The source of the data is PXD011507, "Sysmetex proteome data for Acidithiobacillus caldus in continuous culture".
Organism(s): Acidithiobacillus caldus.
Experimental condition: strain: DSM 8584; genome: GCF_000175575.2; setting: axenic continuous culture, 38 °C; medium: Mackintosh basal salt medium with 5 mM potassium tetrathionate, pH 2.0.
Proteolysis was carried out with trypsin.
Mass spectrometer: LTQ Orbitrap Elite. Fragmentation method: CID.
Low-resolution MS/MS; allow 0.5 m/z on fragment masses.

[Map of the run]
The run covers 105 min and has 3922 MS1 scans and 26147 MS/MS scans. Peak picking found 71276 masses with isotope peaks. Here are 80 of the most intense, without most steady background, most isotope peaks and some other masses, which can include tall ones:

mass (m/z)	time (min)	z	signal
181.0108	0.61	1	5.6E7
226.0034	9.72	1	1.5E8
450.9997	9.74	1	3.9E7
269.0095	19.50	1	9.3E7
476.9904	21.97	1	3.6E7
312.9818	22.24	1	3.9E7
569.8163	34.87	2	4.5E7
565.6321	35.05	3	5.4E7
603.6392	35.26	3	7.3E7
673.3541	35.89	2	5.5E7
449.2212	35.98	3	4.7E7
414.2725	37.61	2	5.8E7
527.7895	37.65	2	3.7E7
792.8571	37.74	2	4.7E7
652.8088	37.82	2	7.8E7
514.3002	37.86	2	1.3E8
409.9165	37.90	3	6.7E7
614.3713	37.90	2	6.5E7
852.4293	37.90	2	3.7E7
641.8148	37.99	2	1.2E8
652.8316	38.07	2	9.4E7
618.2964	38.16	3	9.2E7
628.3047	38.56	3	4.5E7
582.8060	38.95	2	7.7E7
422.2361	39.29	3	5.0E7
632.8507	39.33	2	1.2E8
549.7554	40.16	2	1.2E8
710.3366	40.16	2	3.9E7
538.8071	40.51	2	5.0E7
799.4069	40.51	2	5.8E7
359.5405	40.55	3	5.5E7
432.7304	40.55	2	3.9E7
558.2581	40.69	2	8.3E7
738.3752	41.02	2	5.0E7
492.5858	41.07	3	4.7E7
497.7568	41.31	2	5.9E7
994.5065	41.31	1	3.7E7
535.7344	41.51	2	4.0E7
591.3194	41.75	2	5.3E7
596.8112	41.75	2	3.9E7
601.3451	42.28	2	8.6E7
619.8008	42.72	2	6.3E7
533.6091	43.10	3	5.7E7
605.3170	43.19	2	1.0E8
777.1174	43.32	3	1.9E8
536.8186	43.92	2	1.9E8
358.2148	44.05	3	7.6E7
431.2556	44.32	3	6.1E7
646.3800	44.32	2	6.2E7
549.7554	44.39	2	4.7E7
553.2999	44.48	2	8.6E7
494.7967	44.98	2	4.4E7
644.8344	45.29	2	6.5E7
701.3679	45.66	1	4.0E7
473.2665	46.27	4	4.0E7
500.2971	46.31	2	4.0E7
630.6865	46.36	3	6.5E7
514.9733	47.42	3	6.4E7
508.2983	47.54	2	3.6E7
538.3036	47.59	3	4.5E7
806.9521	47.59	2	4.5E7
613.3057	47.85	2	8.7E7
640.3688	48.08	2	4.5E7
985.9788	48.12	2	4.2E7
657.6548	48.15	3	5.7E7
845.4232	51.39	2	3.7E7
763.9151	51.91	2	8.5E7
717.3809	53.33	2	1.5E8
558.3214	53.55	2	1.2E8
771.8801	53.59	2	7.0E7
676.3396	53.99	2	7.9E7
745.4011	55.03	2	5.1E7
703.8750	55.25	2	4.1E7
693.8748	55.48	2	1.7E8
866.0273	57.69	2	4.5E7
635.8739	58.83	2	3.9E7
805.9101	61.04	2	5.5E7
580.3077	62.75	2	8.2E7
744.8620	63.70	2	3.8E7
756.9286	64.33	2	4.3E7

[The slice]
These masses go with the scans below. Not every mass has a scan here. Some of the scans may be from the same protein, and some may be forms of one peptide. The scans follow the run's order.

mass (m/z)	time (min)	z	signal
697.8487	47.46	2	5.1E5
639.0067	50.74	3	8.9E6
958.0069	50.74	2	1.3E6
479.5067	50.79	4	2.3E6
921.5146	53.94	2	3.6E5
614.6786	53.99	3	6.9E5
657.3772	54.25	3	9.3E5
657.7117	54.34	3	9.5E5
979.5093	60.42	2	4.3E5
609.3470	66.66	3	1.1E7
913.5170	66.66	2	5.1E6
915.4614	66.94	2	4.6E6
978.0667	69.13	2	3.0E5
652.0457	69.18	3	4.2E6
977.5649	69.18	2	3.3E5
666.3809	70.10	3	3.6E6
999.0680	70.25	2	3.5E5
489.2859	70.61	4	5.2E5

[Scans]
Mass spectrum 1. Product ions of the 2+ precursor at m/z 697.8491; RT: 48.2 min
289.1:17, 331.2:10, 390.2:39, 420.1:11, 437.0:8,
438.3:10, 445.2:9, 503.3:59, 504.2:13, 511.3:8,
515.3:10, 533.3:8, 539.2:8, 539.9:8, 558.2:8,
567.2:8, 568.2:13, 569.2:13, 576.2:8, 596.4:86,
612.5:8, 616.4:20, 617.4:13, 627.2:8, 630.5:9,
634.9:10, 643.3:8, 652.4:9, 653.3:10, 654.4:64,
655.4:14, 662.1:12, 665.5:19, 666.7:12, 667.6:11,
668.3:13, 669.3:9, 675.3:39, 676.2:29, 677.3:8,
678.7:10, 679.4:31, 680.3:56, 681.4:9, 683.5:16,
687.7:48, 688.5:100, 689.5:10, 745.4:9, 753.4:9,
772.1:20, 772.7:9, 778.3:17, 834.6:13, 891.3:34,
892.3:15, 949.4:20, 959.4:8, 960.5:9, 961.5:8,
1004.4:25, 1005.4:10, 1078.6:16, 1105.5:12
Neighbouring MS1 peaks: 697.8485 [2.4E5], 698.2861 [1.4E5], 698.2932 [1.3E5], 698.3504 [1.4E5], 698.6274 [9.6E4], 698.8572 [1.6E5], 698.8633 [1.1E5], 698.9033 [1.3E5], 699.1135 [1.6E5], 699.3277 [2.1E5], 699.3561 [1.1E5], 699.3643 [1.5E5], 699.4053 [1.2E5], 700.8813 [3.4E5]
Identified fragments: 289.1 y3, 390.2 y4, 503.3 y5, 616.4 y6, 949.4 y9, 1078.6 y10, 539.9 y10²⁺, 596.4 y11²⁺, 445.2 b4, 778.3 b7, 891.3 b8, 1004.4 b9, 1105.5 b10, 688.5 precursor-H2O²⁺, 504.2 y5 iso1, 892.3 b8 iso1, 1005.4 b9 iso1
Proposed peptides:
1) AMLEDM[+15.9949]AILTGGR isolated at M+1 - near certain
Source protein: Chaperonin GroEL (groEL, A0A1E7YW66)

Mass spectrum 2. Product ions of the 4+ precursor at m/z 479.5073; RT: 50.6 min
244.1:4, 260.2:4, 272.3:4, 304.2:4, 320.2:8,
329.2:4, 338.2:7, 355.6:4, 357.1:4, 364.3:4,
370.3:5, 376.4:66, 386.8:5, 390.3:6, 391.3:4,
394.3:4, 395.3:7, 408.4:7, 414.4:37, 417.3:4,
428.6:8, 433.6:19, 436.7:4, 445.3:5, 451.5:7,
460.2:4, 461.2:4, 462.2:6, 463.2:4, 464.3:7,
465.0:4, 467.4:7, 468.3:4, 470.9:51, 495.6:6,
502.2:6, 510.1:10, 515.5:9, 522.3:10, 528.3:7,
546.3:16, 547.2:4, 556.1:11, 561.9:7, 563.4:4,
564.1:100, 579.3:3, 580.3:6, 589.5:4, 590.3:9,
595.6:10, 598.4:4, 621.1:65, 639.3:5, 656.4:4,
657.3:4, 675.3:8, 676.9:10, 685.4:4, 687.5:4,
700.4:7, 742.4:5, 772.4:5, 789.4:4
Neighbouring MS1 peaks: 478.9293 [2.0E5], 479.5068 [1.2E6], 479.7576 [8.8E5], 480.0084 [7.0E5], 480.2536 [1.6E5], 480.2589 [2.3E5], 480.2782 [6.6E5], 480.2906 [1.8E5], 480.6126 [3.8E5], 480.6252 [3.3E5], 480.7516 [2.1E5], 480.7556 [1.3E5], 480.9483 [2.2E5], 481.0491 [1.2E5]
Identified fragments: 390.3 y3, 515.5 y8²⁺, 564.1 y9²⁺, 376.4 y9³⁺, 621.1 y10²⁺, 414.4 y10³⁺, 595.6 y15³⁺, 304.2 b3, 546.3 b5, 675.3 b6, 789.4 b7, 547.2 b5 iso1
Proposed peptides:
1) MTAELENPYILLHDKK - near certain
Source protein: Chaperonin GroEL (groEL, A0A1E7YW66)

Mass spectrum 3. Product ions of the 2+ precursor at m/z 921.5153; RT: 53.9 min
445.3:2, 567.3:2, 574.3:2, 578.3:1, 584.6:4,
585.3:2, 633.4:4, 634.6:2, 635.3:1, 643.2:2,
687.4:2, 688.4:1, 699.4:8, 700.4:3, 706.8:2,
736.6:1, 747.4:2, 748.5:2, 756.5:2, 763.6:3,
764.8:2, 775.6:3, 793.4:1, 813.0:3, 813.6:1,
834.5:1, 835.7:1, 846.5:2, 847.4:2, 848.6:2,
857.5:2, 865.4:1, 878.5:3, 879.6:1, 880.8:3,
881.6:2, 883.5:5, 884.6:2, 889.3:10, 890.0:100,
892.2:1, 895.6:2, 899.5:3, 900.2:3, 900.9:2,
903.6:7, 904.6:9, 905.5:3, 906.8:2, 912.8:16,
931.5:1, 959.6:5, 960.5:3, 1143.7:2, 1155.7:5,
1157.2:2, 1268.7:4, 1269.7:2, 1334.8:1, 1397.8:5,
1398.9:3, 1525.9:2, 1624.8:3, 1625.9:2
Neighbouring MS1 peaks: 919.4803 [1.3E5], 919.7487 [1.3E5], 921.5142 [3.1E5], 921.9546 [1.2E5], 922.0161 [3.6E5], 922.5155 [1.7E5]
Identified fragments: 574.3 y5, 687.4 y6, 883.5 y8, 1143.7 y10, 584.6 b5, 699.4 b6, 959.6 b8, 1155.7 b10, 1268.7 b11, 1525.9 b13, 763.6 b13²⁺, 848.6 b15²⁺, 912.8 precursor-H2O²⁺, 700.4 b6 iso1, 884.6 y8 iso1, 960.5 b8 iso1, 1269.7 b11 iso1
Proposed peptides:
1) ISNIRDM[+15.9949]LPVLEQVAK - near certain
Source protein: Chaperonin GroEL (groEL, A0A1E7YW66)

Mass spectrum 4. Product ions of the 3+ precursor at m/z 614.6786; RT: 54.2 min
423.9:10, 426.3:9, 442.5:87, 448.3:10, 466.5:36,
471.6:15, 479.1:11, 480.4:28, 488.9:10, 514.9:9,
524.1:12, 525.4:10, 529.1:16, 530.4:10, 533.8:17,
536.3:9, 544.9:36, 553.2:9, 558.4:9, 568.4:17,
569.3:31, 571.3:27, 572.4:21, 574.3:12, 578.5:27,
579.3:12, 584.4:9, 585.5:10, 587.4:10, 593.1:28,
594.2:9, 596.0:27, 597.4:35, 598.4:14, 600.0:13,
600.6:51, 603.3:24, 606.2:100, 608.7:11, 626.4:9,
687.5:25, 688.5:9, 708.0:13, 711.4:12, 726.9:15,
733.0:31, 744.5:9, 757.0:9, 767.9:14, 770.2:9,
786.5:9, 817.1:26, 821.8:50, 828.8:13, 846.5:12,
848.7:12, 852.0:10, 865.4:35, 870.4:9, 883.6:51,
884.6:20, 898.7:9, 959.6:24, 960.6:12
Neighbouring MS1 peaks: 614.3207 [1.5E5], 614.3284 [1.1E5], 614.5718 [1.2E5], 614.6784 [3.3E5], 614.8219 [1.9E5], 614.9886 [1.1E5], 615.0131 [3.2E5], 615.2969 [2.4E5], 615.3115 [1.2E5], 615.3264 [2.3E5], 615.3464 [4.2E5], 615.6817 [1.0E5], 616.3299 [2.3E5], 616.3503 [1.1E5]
The same neutral mass as scan 3, at another charge and at about the same time. Shared peaks include that scan's b5, b8, b15²⁺, y5, y6 and y8.
Identified fragments: 574.3 y5, 687.5 y6, 786.5 y7, 883.6 y8, 442.5 y8²⁺, 708.0 y12²⁺, 821.8 y14²⁺, 865.4 y15²⁺, 584.4 b5, 846.5 b7, 959.6 b8, 480.4 b8²⁺, 529.1 b9²⁺, 578.5 b10²⁺, 848.7 b15²⁺, 688.5 y6 iso1, 884.6 y8 iso1, 960.6 b8 iso1
Proposed peptides:
1) ISNIRDM[+15.9949]LPVLEQVAK - near certain
Source protein: Chaperonin GroEL (groEL, A0A1E7YW66)

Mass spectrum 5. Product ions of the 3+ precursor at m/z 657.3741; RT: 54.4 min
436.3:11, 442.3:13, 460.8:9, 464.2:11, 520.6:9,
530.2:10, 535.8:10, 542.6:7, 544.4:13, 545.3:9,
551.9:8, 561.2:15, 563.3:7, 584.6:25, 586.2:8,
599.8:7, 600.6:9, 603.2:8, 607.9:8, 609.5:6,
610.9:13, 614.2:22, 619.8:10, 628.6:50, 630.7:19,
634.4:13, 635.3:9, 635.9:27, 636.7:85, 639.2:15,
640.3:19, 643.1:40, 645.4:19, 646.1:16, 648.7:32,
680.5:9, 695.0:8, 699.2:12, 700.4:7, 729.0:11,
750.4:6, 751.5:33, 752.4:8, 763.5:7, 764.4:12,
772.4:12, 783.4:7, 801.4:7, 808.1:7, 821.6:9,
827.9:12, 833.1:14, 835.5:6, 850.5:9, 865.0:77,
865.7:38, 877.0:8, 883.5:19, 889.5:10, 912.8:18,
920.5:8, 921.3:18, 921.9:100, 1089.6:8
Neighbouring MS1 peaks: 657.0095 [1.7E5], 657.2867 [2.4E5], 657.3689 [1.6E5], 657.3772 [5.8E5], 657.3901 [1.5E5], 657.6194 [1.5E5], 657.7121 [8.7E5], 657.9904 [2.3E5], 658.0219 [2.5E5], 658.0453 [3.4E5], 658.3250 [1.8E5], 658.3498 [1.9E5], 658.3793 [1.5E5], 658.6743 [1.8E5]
Compared with scan 4, the neutral mass is about 128.09 Da heavier. Shared peaks include that scan's y8, y8²⁺, y14²⁺ and y15²⁺. Moved by the same mass, divided by the ion's charge: scan 4's b8²⁺ to 544.4 (b9²⁺ here).
Identified fragments: 883.5 y8, 442.3 y8²⁺, 764.4 y13²⁺, 821.6 y14²⁺, 865.0 y15²⁺, 921.9 y16²⁺, 544.4 b9²⁺, 763.5 b13²⁺, 877.0 b15²⁺, 563.3 y10-H2O²⁺, 699.2 b12²⁺ or y12-H2O²⁺, 912.8 b16²⁺ or y16-H2O²⁺
Proposed peptides:
1) KISNIRDM[+15.9949]LPVLEQVAK - very likely
Source protein: Chaperonin GroEL (groEL, A0A1E7YW66)

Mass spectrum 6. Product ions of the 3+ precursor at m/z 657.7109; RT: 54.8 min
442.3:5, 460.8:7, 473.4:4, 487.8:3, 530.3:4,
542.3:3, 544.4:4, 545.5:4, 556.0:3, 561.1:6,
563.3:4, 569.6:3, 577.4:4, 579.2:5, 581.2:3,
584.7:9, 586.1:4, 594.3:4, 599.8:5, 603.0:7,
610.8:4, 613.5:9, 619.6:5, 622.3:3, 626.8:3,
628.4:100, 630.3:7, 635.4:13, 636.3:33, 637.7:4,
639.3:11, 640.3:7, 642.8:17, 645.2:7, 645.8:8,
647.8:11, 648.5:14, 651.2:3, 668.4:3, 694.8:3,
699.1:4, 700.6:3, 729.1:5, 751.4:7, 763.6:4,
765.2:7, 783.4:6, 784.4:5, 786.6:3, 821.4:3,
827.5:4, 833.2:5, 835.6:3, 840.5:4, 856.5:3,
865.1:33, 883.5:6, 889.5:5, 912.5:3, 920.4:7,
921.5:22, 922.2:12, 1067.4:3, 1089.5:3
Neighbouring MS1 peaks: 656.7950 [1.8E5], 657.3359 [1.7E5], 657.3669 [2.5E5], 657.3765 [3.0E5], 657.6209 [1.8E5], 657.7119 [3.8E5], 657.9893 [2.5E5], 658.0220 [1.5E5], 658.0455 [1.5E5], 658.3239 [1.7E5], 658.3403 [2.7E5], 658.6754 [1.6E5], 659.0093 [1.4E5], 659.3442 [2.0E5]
Identified fragments: 786.6 y7, 883.5 y8, 865.1 y15²⁺, 921.5 y16²⁺, 642.8 b11²⁺
Proposed peptides:
1) KISNIRDM[+15.9949]LPVLEQVAK isolated at M+1 - near certain
Source protein: Chaperonin GroEL (groEL, A0A1E7YW66)

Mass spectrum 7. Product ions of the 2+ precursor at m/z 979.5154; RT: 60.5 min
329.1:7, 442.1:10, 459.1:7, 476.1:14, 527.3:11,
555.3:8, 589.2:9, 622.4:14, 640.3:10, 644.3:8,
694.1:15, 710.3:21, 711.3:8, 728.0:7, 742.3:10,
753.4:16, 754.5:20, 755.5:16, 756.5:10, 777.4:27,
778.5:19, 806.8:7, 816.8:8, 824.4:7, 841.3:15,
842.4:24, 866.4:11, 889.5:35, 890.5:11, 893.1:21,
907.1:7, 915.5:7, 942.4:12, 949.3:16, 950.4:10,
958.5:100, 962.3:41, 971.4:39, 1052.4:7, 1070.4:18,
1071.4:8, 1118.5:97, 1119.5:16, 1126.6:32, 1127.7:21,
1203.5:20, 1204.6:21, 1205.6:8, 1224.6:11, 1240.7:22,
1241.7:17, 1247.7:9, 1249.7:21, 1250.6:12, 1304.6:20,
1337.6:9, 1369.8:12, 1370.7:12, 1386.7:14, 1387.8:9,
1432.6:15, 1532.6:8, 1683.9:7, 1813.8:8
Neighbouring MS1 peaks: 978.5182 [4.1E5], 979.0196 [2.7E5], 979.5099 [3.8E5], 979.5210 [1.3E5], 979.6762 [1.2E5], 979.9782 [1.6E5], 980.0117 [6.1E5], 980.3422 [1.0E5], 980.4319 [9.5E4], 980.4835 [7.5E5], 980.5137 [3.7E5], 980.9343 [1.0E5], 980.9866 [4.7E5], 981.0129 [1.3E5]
Identified fragments: 527.3 y4, 640.3 y5, 753.4 y6, 866.4 y7, 1126.6 y9, 1240.7 y10, 1369.8 y11, 742.3 y12²⁺, 806.8 y13²⁺, 476.1 b4, 589.2 b5, 1683.9 b14, 622.4 y5-H2O, 329.1 b3-H2O, 459.1 b4-NH3, 842.4 b14²⁺ or y14²⁺, 971.4 precursor-NH3²⁺, 1127.7 y9 iso1, 1241.7 y10 iso1, 1370.7 y11 iso1
Proposed peptides:
1) [+43.0058]-MTAELENPYILLHDKK - likely
Source protein: Chaperonin GroEL (groEL, A0A1E7YW66), if the peptide is right

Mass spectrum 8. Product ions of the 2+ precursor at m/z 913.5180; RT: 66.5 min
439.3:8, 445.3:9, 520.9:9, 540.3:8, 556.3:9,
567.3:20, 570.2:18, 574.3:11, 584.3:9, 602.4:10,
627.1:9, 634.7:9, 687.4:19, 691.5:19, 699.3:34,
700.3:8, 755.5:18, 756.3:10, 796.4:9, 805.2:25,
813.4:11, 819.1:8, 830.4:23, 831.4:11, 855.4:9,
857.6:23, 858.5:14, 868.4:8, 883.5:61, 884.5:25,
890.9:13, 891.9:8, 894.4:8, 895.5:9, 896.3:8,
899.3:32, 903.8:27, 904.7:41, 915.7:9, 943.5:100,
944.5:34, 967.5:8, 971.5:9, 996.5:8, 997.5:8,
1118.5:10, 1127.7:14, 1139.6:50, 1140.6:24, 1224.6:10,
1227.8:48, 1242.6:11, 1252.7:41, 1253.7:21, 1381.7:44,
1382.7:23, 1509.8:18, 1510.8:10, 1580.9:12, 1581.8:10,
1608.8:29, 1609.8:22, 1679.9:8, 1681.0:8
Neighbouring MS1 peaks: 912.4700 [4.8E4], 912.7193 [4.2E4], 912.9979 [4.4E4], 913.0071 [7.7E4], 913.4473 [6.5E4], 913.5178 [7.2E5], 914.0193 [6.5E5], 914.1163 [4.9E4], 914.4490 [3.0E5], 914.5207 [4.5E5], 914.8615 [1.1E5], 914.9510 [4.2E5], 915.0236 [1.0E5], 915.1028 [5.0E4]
Relative to scan 4, the neutral mass is about 15.99 Da lighter. Recurring here: scan 4's b5, y5, y6 and y8. Shifted by that mass, divided by the ion's charge: that scan's b7 to 830.4, b8 to 943.5, b9²⁺ to 520.9.
Identified fragments: 445.3 y4, 574.3 y5, 687.4 y6, 883.5 y8, 996.5 y9, 1127.7 y10, 1242.6 y11, 584.3 b5, 699.3 b6, 830.4 b7, 943.5 b8, 520.9 b9²⁺, 1139.6 b10, 1252.7 b11, 1381.7 b12, 1509.8 b13, 755.5 b13²⁺, 1608.8 b14, 1679.9 b15, 567.3 b5-NH3, 1580.9 a14, 556.3 y5-H2O or a5, 813.4 b7-NH3 or y14²⁺, 904.7 precursor-H2O²⁺, 700.3 b6 iso1, 831.4 b7 iso1, 884.5 y8 iso1, 944.5 b8 iso1, 1140.6 b10 iso1, 1253.7 b11 iso1, 1382.7 b12 iso1, 1510.8 b13 iso1, 1609.8 b14 iso1, 1681.0 b15 iso1
Proposed peptides:
1) ISNIRDMLPVLEQVAK - near certain
Source protein: Chaperonin GroEL (groEL, A0A1E7YW66)

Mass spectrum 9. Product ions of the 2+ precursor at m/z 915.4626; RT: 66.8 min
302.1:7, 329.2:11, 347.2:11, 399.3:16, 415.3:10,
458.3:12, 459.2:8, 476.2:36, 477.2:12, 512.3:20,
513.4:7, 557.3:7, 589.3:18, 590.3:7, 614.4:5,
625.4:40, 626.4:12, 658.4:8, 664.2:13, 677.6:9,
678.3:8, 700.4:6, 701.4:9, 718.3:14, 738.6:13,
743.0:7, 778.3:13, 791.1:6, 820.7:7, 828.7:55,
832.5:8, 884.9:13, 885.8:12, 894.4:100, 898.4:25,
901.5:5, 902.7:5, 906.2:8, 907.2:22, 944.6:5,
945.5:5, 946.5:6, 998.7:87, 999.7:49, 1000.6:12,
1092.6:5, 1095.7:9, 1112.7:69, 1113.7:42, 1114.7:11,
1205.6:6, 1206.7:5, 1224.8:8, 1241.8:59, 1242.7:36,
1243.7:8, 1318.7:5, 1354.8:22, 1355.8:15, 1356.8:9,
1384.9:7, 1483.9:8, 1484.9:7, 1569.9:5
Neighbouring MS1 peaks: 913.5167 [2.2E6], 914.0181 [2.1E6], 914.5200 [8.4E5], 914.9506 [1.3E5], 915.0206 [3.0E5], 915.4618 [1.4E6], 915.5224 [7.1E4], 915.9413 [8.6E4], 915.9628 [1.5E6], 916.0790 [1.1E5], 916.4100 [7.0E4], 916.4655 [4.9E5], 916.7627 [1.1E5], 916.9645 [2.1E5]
Identified fragments: 399.3 y3, 512.3 y4, 625.4 y5, 738.6 y6, 901.5 y7, 998.7 y8, 1112.7 y9, 1241.8 y10, 1354.8 y11, 1483.9 y12, 778.3 y13²⁺, 828.7 y14²⁺, 347.2 b3, 476.2 b4, 589.3 b5, 718.3 b6, 832.5 b7, 1092.6 b9, 1205.6 b10, 1318.7 b11, 1095.7 y9-NH3, 1224.8 y10-NH3, 329.2 b3-H2O, 458.3 b4-H2O, 700.4 b6-H2O, 701.4 b6-NH3, 477.2 b4 iso1, 513.4 y4 iso1, 590.3 b5 iso1, 626.4 y5 iso1, 999.7 y8 iso1, 1113.7 y9 iso1, 1206.7 b10 iso1, 1242.7 y10 iso1, 1355.8 y11 iso1, 1484.9 y12 iso1
Proposed peptides:
1) [+43.0058]-MTAELENPYILLHDK - likely
Source protein: Chaperonin GroEL (groEL, A0A1E7YW66), if the peptide is right

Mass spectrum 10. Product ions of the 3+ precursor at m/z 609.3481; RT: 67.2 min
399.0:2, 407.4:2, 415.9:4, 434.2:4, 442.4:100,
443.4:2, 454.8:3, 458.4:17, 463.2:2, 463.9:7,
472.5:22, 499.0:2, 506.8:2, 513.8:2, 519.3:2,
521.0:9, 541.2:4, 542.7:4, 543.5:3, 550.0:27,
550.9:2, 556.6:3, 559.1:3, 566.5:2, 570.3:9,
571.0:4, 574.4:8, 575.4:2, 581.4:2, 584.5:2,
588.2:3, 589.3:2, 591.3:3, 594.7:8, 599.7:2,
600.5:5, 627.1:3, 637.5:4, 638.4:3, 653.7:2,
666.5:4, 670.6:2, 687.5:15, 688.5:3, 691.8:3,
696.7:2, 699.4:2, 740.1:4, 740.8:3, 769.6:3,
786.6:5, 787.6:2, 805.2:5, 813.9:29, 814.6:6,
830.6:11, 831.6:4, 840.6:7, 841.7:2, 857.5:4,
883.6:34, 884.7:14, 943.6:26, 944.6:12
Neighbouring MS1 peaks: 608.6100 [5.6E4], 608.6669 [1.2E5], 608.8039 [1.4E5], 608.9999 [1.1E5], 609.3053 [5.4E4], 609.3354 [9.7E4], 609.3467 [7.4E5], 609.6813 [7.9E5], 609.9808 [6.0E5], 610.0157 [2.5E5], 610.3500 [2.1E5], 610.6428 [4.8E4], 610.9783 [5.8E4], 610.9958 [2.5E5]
Same neutral mass as scan 8, at another charge. Recurring here: that scan's b5, b6, b7, b8, b9²⁺, y5, y6 and y8.
Identified fragments: 574.4 y5, 687.5 y6, 786.6 y7, 883.6 y8, 442.4 y8²⁺, 813.9 y14²⁺, 584.5 b5, 699.4 b6, 830.6 b7, 943.6 b8, 472.5 b8²⁺, 521.0 b9²⁺, 570.3 b10²⁺, 575.4 y5 iso1, 688.5 y6 iso1, 787.6 y7 iso1, 884.7 y8 iso1, 944.6 b8 iso1
Proposed peptides:
1) ISNIRDMLPVLEQVAK - near certain
Source protein: Chaperonin GroEL (groEL, A0A1E7YW66)

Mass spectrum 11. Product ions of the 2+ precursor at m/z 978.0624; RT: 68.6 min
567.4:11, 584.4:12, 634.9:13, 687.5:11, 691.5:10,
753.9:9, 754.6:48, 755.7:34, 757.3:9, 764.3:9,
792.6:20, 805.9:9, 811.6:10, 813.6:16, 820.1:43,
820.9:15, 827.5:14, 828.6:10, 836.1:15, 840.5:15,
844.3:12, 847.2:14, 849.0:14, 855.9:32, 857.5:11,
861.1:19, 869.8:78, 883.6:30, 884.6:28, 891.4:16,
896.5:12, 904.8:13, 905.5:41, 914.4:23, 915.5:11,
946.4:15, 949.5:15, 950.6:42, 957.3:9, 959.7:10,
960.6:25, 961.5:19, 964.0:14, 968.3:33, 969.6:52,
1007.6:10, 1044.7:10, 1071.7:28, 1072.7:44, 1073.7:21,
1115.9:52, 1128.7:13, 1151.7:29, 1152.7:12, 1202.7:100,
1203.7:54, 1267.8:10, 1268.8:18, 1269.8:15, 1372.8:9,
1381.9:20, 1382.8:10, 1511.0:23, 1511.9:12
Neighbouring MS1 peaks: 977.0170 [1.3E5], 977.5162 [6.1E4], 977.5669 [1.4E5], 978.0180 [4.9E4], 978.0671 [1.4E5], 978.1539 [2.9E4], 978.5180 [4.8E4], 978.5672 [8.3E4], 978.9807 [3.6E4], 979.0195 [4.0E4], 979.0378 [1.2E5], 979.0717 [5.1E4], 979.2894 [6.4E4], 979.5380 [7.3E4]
Relative to scan 5, this peptide measures about 14.99 Da lighter. Recurring here: that scan's y8. Moved by the same mass, divided by the ion's charge: that scan's b15²⁺ to 869.8, y15²⁺ to 857.5.
Identified fragments: 687.5 y6, 883.6 y8, 857.5 y15²⁺, 959.7 b8, 1072.7 b9, 1268.8 b11, 1381.9 b12, 1511.0 b13, 820.1 b14²⁺, 869.8 b15²⁺, 811.6 b7-NH3, 1151.7 b10-H2O, 1073.7 b9 iso1, 1269.8 b11 iso1, 1382.8 b12 iso1
Proposed peptides:
1) KISN[+0.9840]IRDMLPVLEQVAK - likely
Source protein: Chaperonin GroEL (groEL, A0A1E7YW66), if the peptide is right

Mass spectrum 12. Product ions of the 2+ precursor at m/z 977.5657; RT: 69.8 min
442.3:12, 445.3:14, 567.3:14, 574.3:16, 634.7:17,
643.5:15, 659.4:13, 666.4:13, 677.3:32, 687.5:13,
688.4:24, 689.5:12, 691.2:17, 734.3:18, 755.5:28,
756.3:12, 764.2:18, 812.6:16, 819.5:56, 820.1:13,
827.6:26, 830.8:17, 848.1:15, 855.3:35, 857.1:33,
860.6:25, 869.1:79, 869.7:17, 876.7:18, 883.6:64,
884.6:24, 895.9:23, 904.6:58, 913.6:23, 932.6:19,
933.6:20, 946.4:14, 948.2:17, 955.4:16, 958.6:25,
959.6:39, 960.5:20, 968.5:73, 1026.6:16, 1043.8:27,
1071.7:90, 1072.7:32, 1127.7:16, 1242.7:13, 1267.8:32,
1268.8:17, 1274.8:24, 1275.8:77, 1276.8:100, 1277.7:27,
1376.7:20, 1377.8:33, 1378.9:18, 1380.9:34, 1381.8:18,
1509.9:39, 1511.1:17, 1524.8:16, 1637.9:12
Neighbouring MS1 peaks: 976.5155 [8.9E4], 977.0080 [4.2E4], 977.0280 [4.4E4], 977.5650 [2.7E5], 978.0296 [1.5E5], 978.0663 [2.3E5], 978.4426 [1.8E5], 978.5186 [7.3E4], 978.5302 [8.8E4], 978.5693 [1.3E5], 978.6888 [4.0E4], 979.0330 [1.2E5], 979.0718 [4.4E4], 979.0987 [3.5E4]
Compared with scan 5, this peptide measures about 15.98 Da lighter. Recurring here: scan 5's y8 and y8²⁺. Shifted by that mass, divided by the ion's charge: that scan's b13²⁺ to 755.5, b15²⁺ to 869.1, y15²⁺ to 857.1, y16²⁺ to 913.6.
Identified fragments: 445.3 y4, 574.3 y5, 687.5 y6, 883.6 y8, 442.3 y8²⁺, 1127.7 y10, 1242.7 y11, 857.1 y15²⁺, 913.6 y16²⁺, 827.6 b7, 958.6 b8, 1071.7 b9, 1267.8 b11, 1380.9 b12, 1509.9 b13, 755.5 b13²⁺, 1637.9 b14, 819.5 b14²⁺, 869.1 b15²⁺, 691.2 b12²⁺ or y12-H2O²⁺, 904.6 b16²⁺ or y16-H2O²⁺, 968.5 precursor-H2O²⁺, 884.6 y8 iso1, 1072.7 b9 iso1, 1268.8 b11 iso1, 1511.1 b13 iso1
Proposed peptides:
1) KISNIRDMLPVLEQVAK - near certain
Source protein: Chaperonin GroEL (groEL, A0A1E7YW66)

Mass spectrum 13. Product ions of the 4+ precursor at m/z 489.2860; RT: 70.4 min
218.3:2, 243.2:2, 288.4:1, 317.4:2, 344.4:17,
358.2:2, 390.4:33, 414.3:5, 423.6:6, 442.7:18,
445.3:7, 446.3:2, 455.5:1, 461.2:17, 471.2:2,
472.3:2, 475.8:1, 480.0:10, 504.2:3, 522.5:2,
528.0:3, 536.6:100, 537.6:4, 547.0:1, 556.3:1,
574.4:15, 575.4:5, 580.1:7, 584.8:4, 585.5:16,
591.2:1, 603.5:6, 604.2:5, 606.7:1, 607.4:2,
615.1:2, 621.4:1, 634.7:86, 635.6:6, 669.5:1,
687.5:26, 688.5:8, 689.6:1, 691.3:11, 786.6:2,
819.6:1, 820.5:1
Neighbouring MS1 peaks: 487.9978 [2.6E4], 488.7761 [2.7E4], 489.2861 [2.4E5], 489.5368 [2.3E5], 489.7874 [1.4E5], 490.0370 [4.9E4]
Same neutral mass as scan 12, at another charge. Recurring here: that scan's y4, y5, y6 and y8²⁺.
Identified fragments: 445.3 y4, 574.4 y5, 687.5 y6, 344.4 y6²⁺, 442.7 y8²⁺, 414.3 b7²⁺, 480.0 b8²⁺, 536.6 b9²⁺, 584.8 b10²⁺, 390.4 b10³⁺, 634.7 b11²⁺, 461.2 b12³⁺ or y12-H2O³⁺, 446.3 y4 iso1, 575.4 y5 iso1, 688.5 y6 iso1
Proposed peptides:
1) KISNIRDMLPVLEQVAK - near certain
Source protein: Chaperonin GroEL (groEL, A0A1E7YW66)

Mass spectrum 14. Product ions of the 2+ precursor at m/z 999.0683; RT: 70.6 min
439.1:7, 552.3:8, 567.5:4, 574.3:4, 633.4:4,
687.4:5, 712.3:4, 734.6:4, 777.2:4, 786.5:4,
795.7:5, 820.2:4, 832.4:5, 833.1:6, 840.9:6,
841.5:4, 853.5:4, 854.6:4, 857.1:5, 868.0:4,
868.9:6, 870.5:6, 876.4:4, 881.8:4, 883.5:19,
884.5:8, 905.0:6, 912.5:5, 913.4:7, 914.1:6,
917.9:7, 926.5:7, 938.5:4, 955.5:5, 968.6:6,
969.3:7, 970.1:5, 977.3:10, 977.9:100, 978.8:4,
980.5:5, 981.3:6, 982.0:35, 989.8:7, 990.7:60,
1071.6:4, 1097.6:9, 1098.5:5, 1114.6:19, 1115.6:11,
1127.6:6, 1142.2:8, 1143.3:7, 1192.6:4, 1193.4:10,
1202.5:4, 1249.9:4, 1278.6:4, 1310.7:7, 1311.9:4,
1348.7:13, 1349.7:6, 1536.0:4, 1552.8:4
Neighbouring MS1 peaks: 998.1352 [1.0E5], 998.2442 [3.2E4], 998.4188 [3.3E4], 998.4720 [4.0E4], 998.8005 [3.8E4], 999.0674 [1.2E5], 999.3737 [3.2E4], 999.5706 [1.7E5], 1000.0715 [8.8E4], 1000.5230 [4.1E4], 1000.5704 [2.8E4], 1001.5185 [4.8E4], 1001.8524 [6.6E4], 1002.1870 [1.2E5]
Against scan 12, the neutral mass is about 43.01 Da heavier. Shared peaks include scan 12's y5, y6, y8, y10 and y15²⁺. Shifted by that mass: scan 12's b7 to 870.5, b9 to 1114.6, b11 to 1310.7, b13 to 1552.8.
Identified fragments: 574.3 y5, 687.4 y6, 786.5 y7, 883.5 y8, 1127.6 y10, 857.1 y15²⁺, 870.5 b7, 1114.6 b9, 1310.7 b11, 1552.8 b13, 853.5 b7-NH3, 1097.6 b9-NH3, 1193.4 b10-H2O, 884.5 y8 iso1, 1098.5 b9-NH3 iso1, 1115.6 b9 iso1, 1311.9 b11 iso1
Proposed peptides:
1) [+43.0058]-KISNIRDMLPVLEQVAK - very likely
Source protein: Chaperonin GroEL (groEL, A0A1E7YW66)

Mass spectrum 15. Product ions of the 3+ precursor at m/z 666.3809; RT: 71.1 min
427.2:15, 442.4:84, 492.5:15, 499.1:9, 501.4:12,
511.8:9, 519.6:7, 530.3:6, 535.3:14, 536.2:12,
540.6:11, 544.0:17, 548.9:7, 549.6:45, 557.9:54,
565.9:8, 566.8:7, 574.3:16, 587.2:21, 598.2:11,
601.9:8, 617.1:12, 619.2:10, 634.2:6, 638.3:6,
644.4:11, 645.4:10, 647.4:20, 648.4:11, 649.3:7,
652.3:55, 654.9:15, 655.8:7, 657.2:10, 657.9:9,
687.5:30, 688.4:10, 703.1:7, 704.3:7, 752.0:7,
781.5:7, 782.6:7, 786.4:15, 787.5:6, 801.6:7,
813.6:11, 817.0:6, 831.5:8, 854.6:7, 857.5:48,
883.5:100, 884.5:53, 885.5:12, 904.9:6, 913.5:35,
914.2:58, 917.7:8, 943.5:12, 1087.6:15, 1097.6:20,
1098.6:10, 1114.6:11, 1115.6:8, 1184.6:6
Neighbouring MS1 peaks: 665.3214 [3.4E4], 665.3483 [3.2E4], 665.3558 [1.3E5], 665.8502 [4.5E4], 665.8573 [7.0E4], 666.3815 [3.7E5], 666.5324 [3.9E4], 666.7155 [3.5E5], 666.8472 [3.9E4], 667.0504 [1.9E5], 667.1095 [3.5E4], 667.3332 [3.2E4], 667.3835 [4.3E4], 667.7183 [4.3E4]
Identified fragments: 574.3 y5, 687.5 y6, 786.4 y7, 883.5 y8, 442.4 y8²⁺, 499.1 y9²⁺, 813.6 y14²⁺, 913.5 y16²⁺, 501.4 b8²⁺, 1114.6 b9, 557.9 b9²⁺, 427.2 y4-H2O, 548.9 b9-H2O²⁺, 688.4 y6 iso1, 787.5 y7 iso1, 884.5 y8 iso1, 1115.6 b9 iso1
Proposed peptides:
1) [+43.0058]-KISNIRDMLPVLEQVAK - toss-up
Source protein: Chaperonin GroEL (groEL, A0A1E7YW66), if the peptide is right

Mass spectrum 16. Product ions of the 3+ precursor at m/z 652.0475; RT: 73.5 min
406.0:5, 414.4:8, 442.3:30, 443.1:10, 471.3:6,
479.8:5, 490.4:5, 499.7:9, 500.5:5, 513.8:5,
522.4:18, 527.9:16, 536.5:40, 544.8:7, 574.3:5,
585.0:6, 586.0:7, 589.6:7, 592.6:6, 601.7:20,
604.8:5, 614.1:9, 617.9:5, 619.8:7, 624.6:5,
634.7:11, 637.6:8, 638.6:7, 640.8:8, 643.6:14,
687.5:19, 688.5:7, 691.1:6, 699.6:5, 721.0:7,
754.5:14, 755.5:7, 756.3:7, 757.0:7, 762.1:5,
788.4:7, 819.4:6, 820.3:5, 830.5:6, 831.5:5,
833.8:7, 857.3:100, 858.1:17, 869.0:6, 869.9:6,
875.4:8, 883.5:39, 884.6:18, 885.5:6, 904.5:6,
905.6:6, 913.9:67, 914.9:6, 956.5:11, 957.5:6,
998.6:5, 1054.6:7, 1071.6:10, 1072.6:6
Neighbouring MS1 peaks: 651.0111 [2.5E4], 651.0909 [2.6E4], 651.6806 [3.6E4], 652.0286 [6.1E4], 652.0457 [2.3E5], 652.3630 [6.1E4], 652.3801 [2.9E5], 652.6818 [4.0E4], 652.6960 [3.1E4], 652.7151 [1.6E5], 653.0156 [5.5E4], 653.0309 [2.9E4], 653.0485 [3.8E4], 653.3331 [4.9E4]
The same neutral mass as scan 12, in a different charge state, but 4 min later. The peaks in common include that scan's b9, y5, y6, y8, y8²⁺, y15²⁺ and y16²⁺.
Identified fragments: 574.3 y5, 687.5 y6, 883.5 y8, 442.3 y8²⁺, 857.3 y15²⁺, 913.9 y16²⁺, 414.4 b7²⁺, 479.8 b8²⁺, 1071.6 b9, 536.5 b9²⁺, 585.0 b10²⁺, 634.7 b11²⁺, 688.5 y6 iso1, 884.6 y8 iso1, 1072.6 b9 iso1
Proposed peptides:
1) KISNIRDMLPVLEQVAK - near certain
Source protein: Chaperonin GroEL (groEL, A0A1E7YW66)

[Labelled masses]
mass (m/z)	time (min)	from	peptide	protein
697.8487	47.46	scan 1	AMLEDM[+15.9949]AILTGGR isolated at M+1	groEL
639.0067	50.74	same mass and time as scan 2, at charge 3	MTAELENPYILLHDKK	groEL
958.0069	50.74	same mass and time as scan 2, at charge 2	MTAELENPYILLHDKK	groEL
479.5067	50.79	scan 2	MTAELENPYILLHDKK	groEL
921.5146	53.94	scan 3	ISNIRDM[+15.9949]LPVLEQVAK	groEL
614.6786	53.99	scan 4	ISNIRDM[+15.9949]LPVLEQVAK	groEL
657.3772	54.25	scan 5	KISNIRDM[+15.9949]LPVLEQVAK	groEL
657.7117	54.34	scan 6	KISNIRDM[+15.9949]LPVLEQVAK isolated at M+1	groEL
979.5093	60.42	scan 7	[+43.0058]-MTAELENPYILLHDKK (uncertain)	groEL, if the peptide is right
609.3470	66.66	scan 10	ISNIRDMLPVLEQVAK	groEL
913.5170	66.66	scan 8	ISNIRDMLPVLEQVAK	groEL
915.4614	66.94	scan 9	[+43.0058]-MTAELENPYILLHDK (uncertain)	groEL, if the peptide is right
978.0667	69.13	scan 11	KISN[+0.9840]IRDMLPVLEQVAK (uncertain)	groEL, if the peptide is right
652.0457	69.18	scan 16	KISNIRDMLPVLEQVAK	groEL
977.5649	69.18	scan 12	KISNIRDMLPVLEQVAK	groEL
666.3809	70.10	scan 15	[+43.0058]-KISNIRDMLPVLEQVAK (only a guess)	groEL, if the peptide is right
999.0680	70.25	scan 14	[+43.0058]-KISNIRDMLPVLEQVAK	groEL
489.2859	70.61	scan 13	KISNIRDMLPVLEQVAK	groEL

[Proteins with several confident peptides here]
- Scans 1, 2, 3, 4, 5, 6, 8, 10, 12, 13, 14 and 16: 4 peptides of Chaperonin GroEL (groEL, A0A1E7YW66). These scans cover residues 211-242 and 287-299 of its 549 residues. Scans 7, 9, 11 and 15 may belong here too.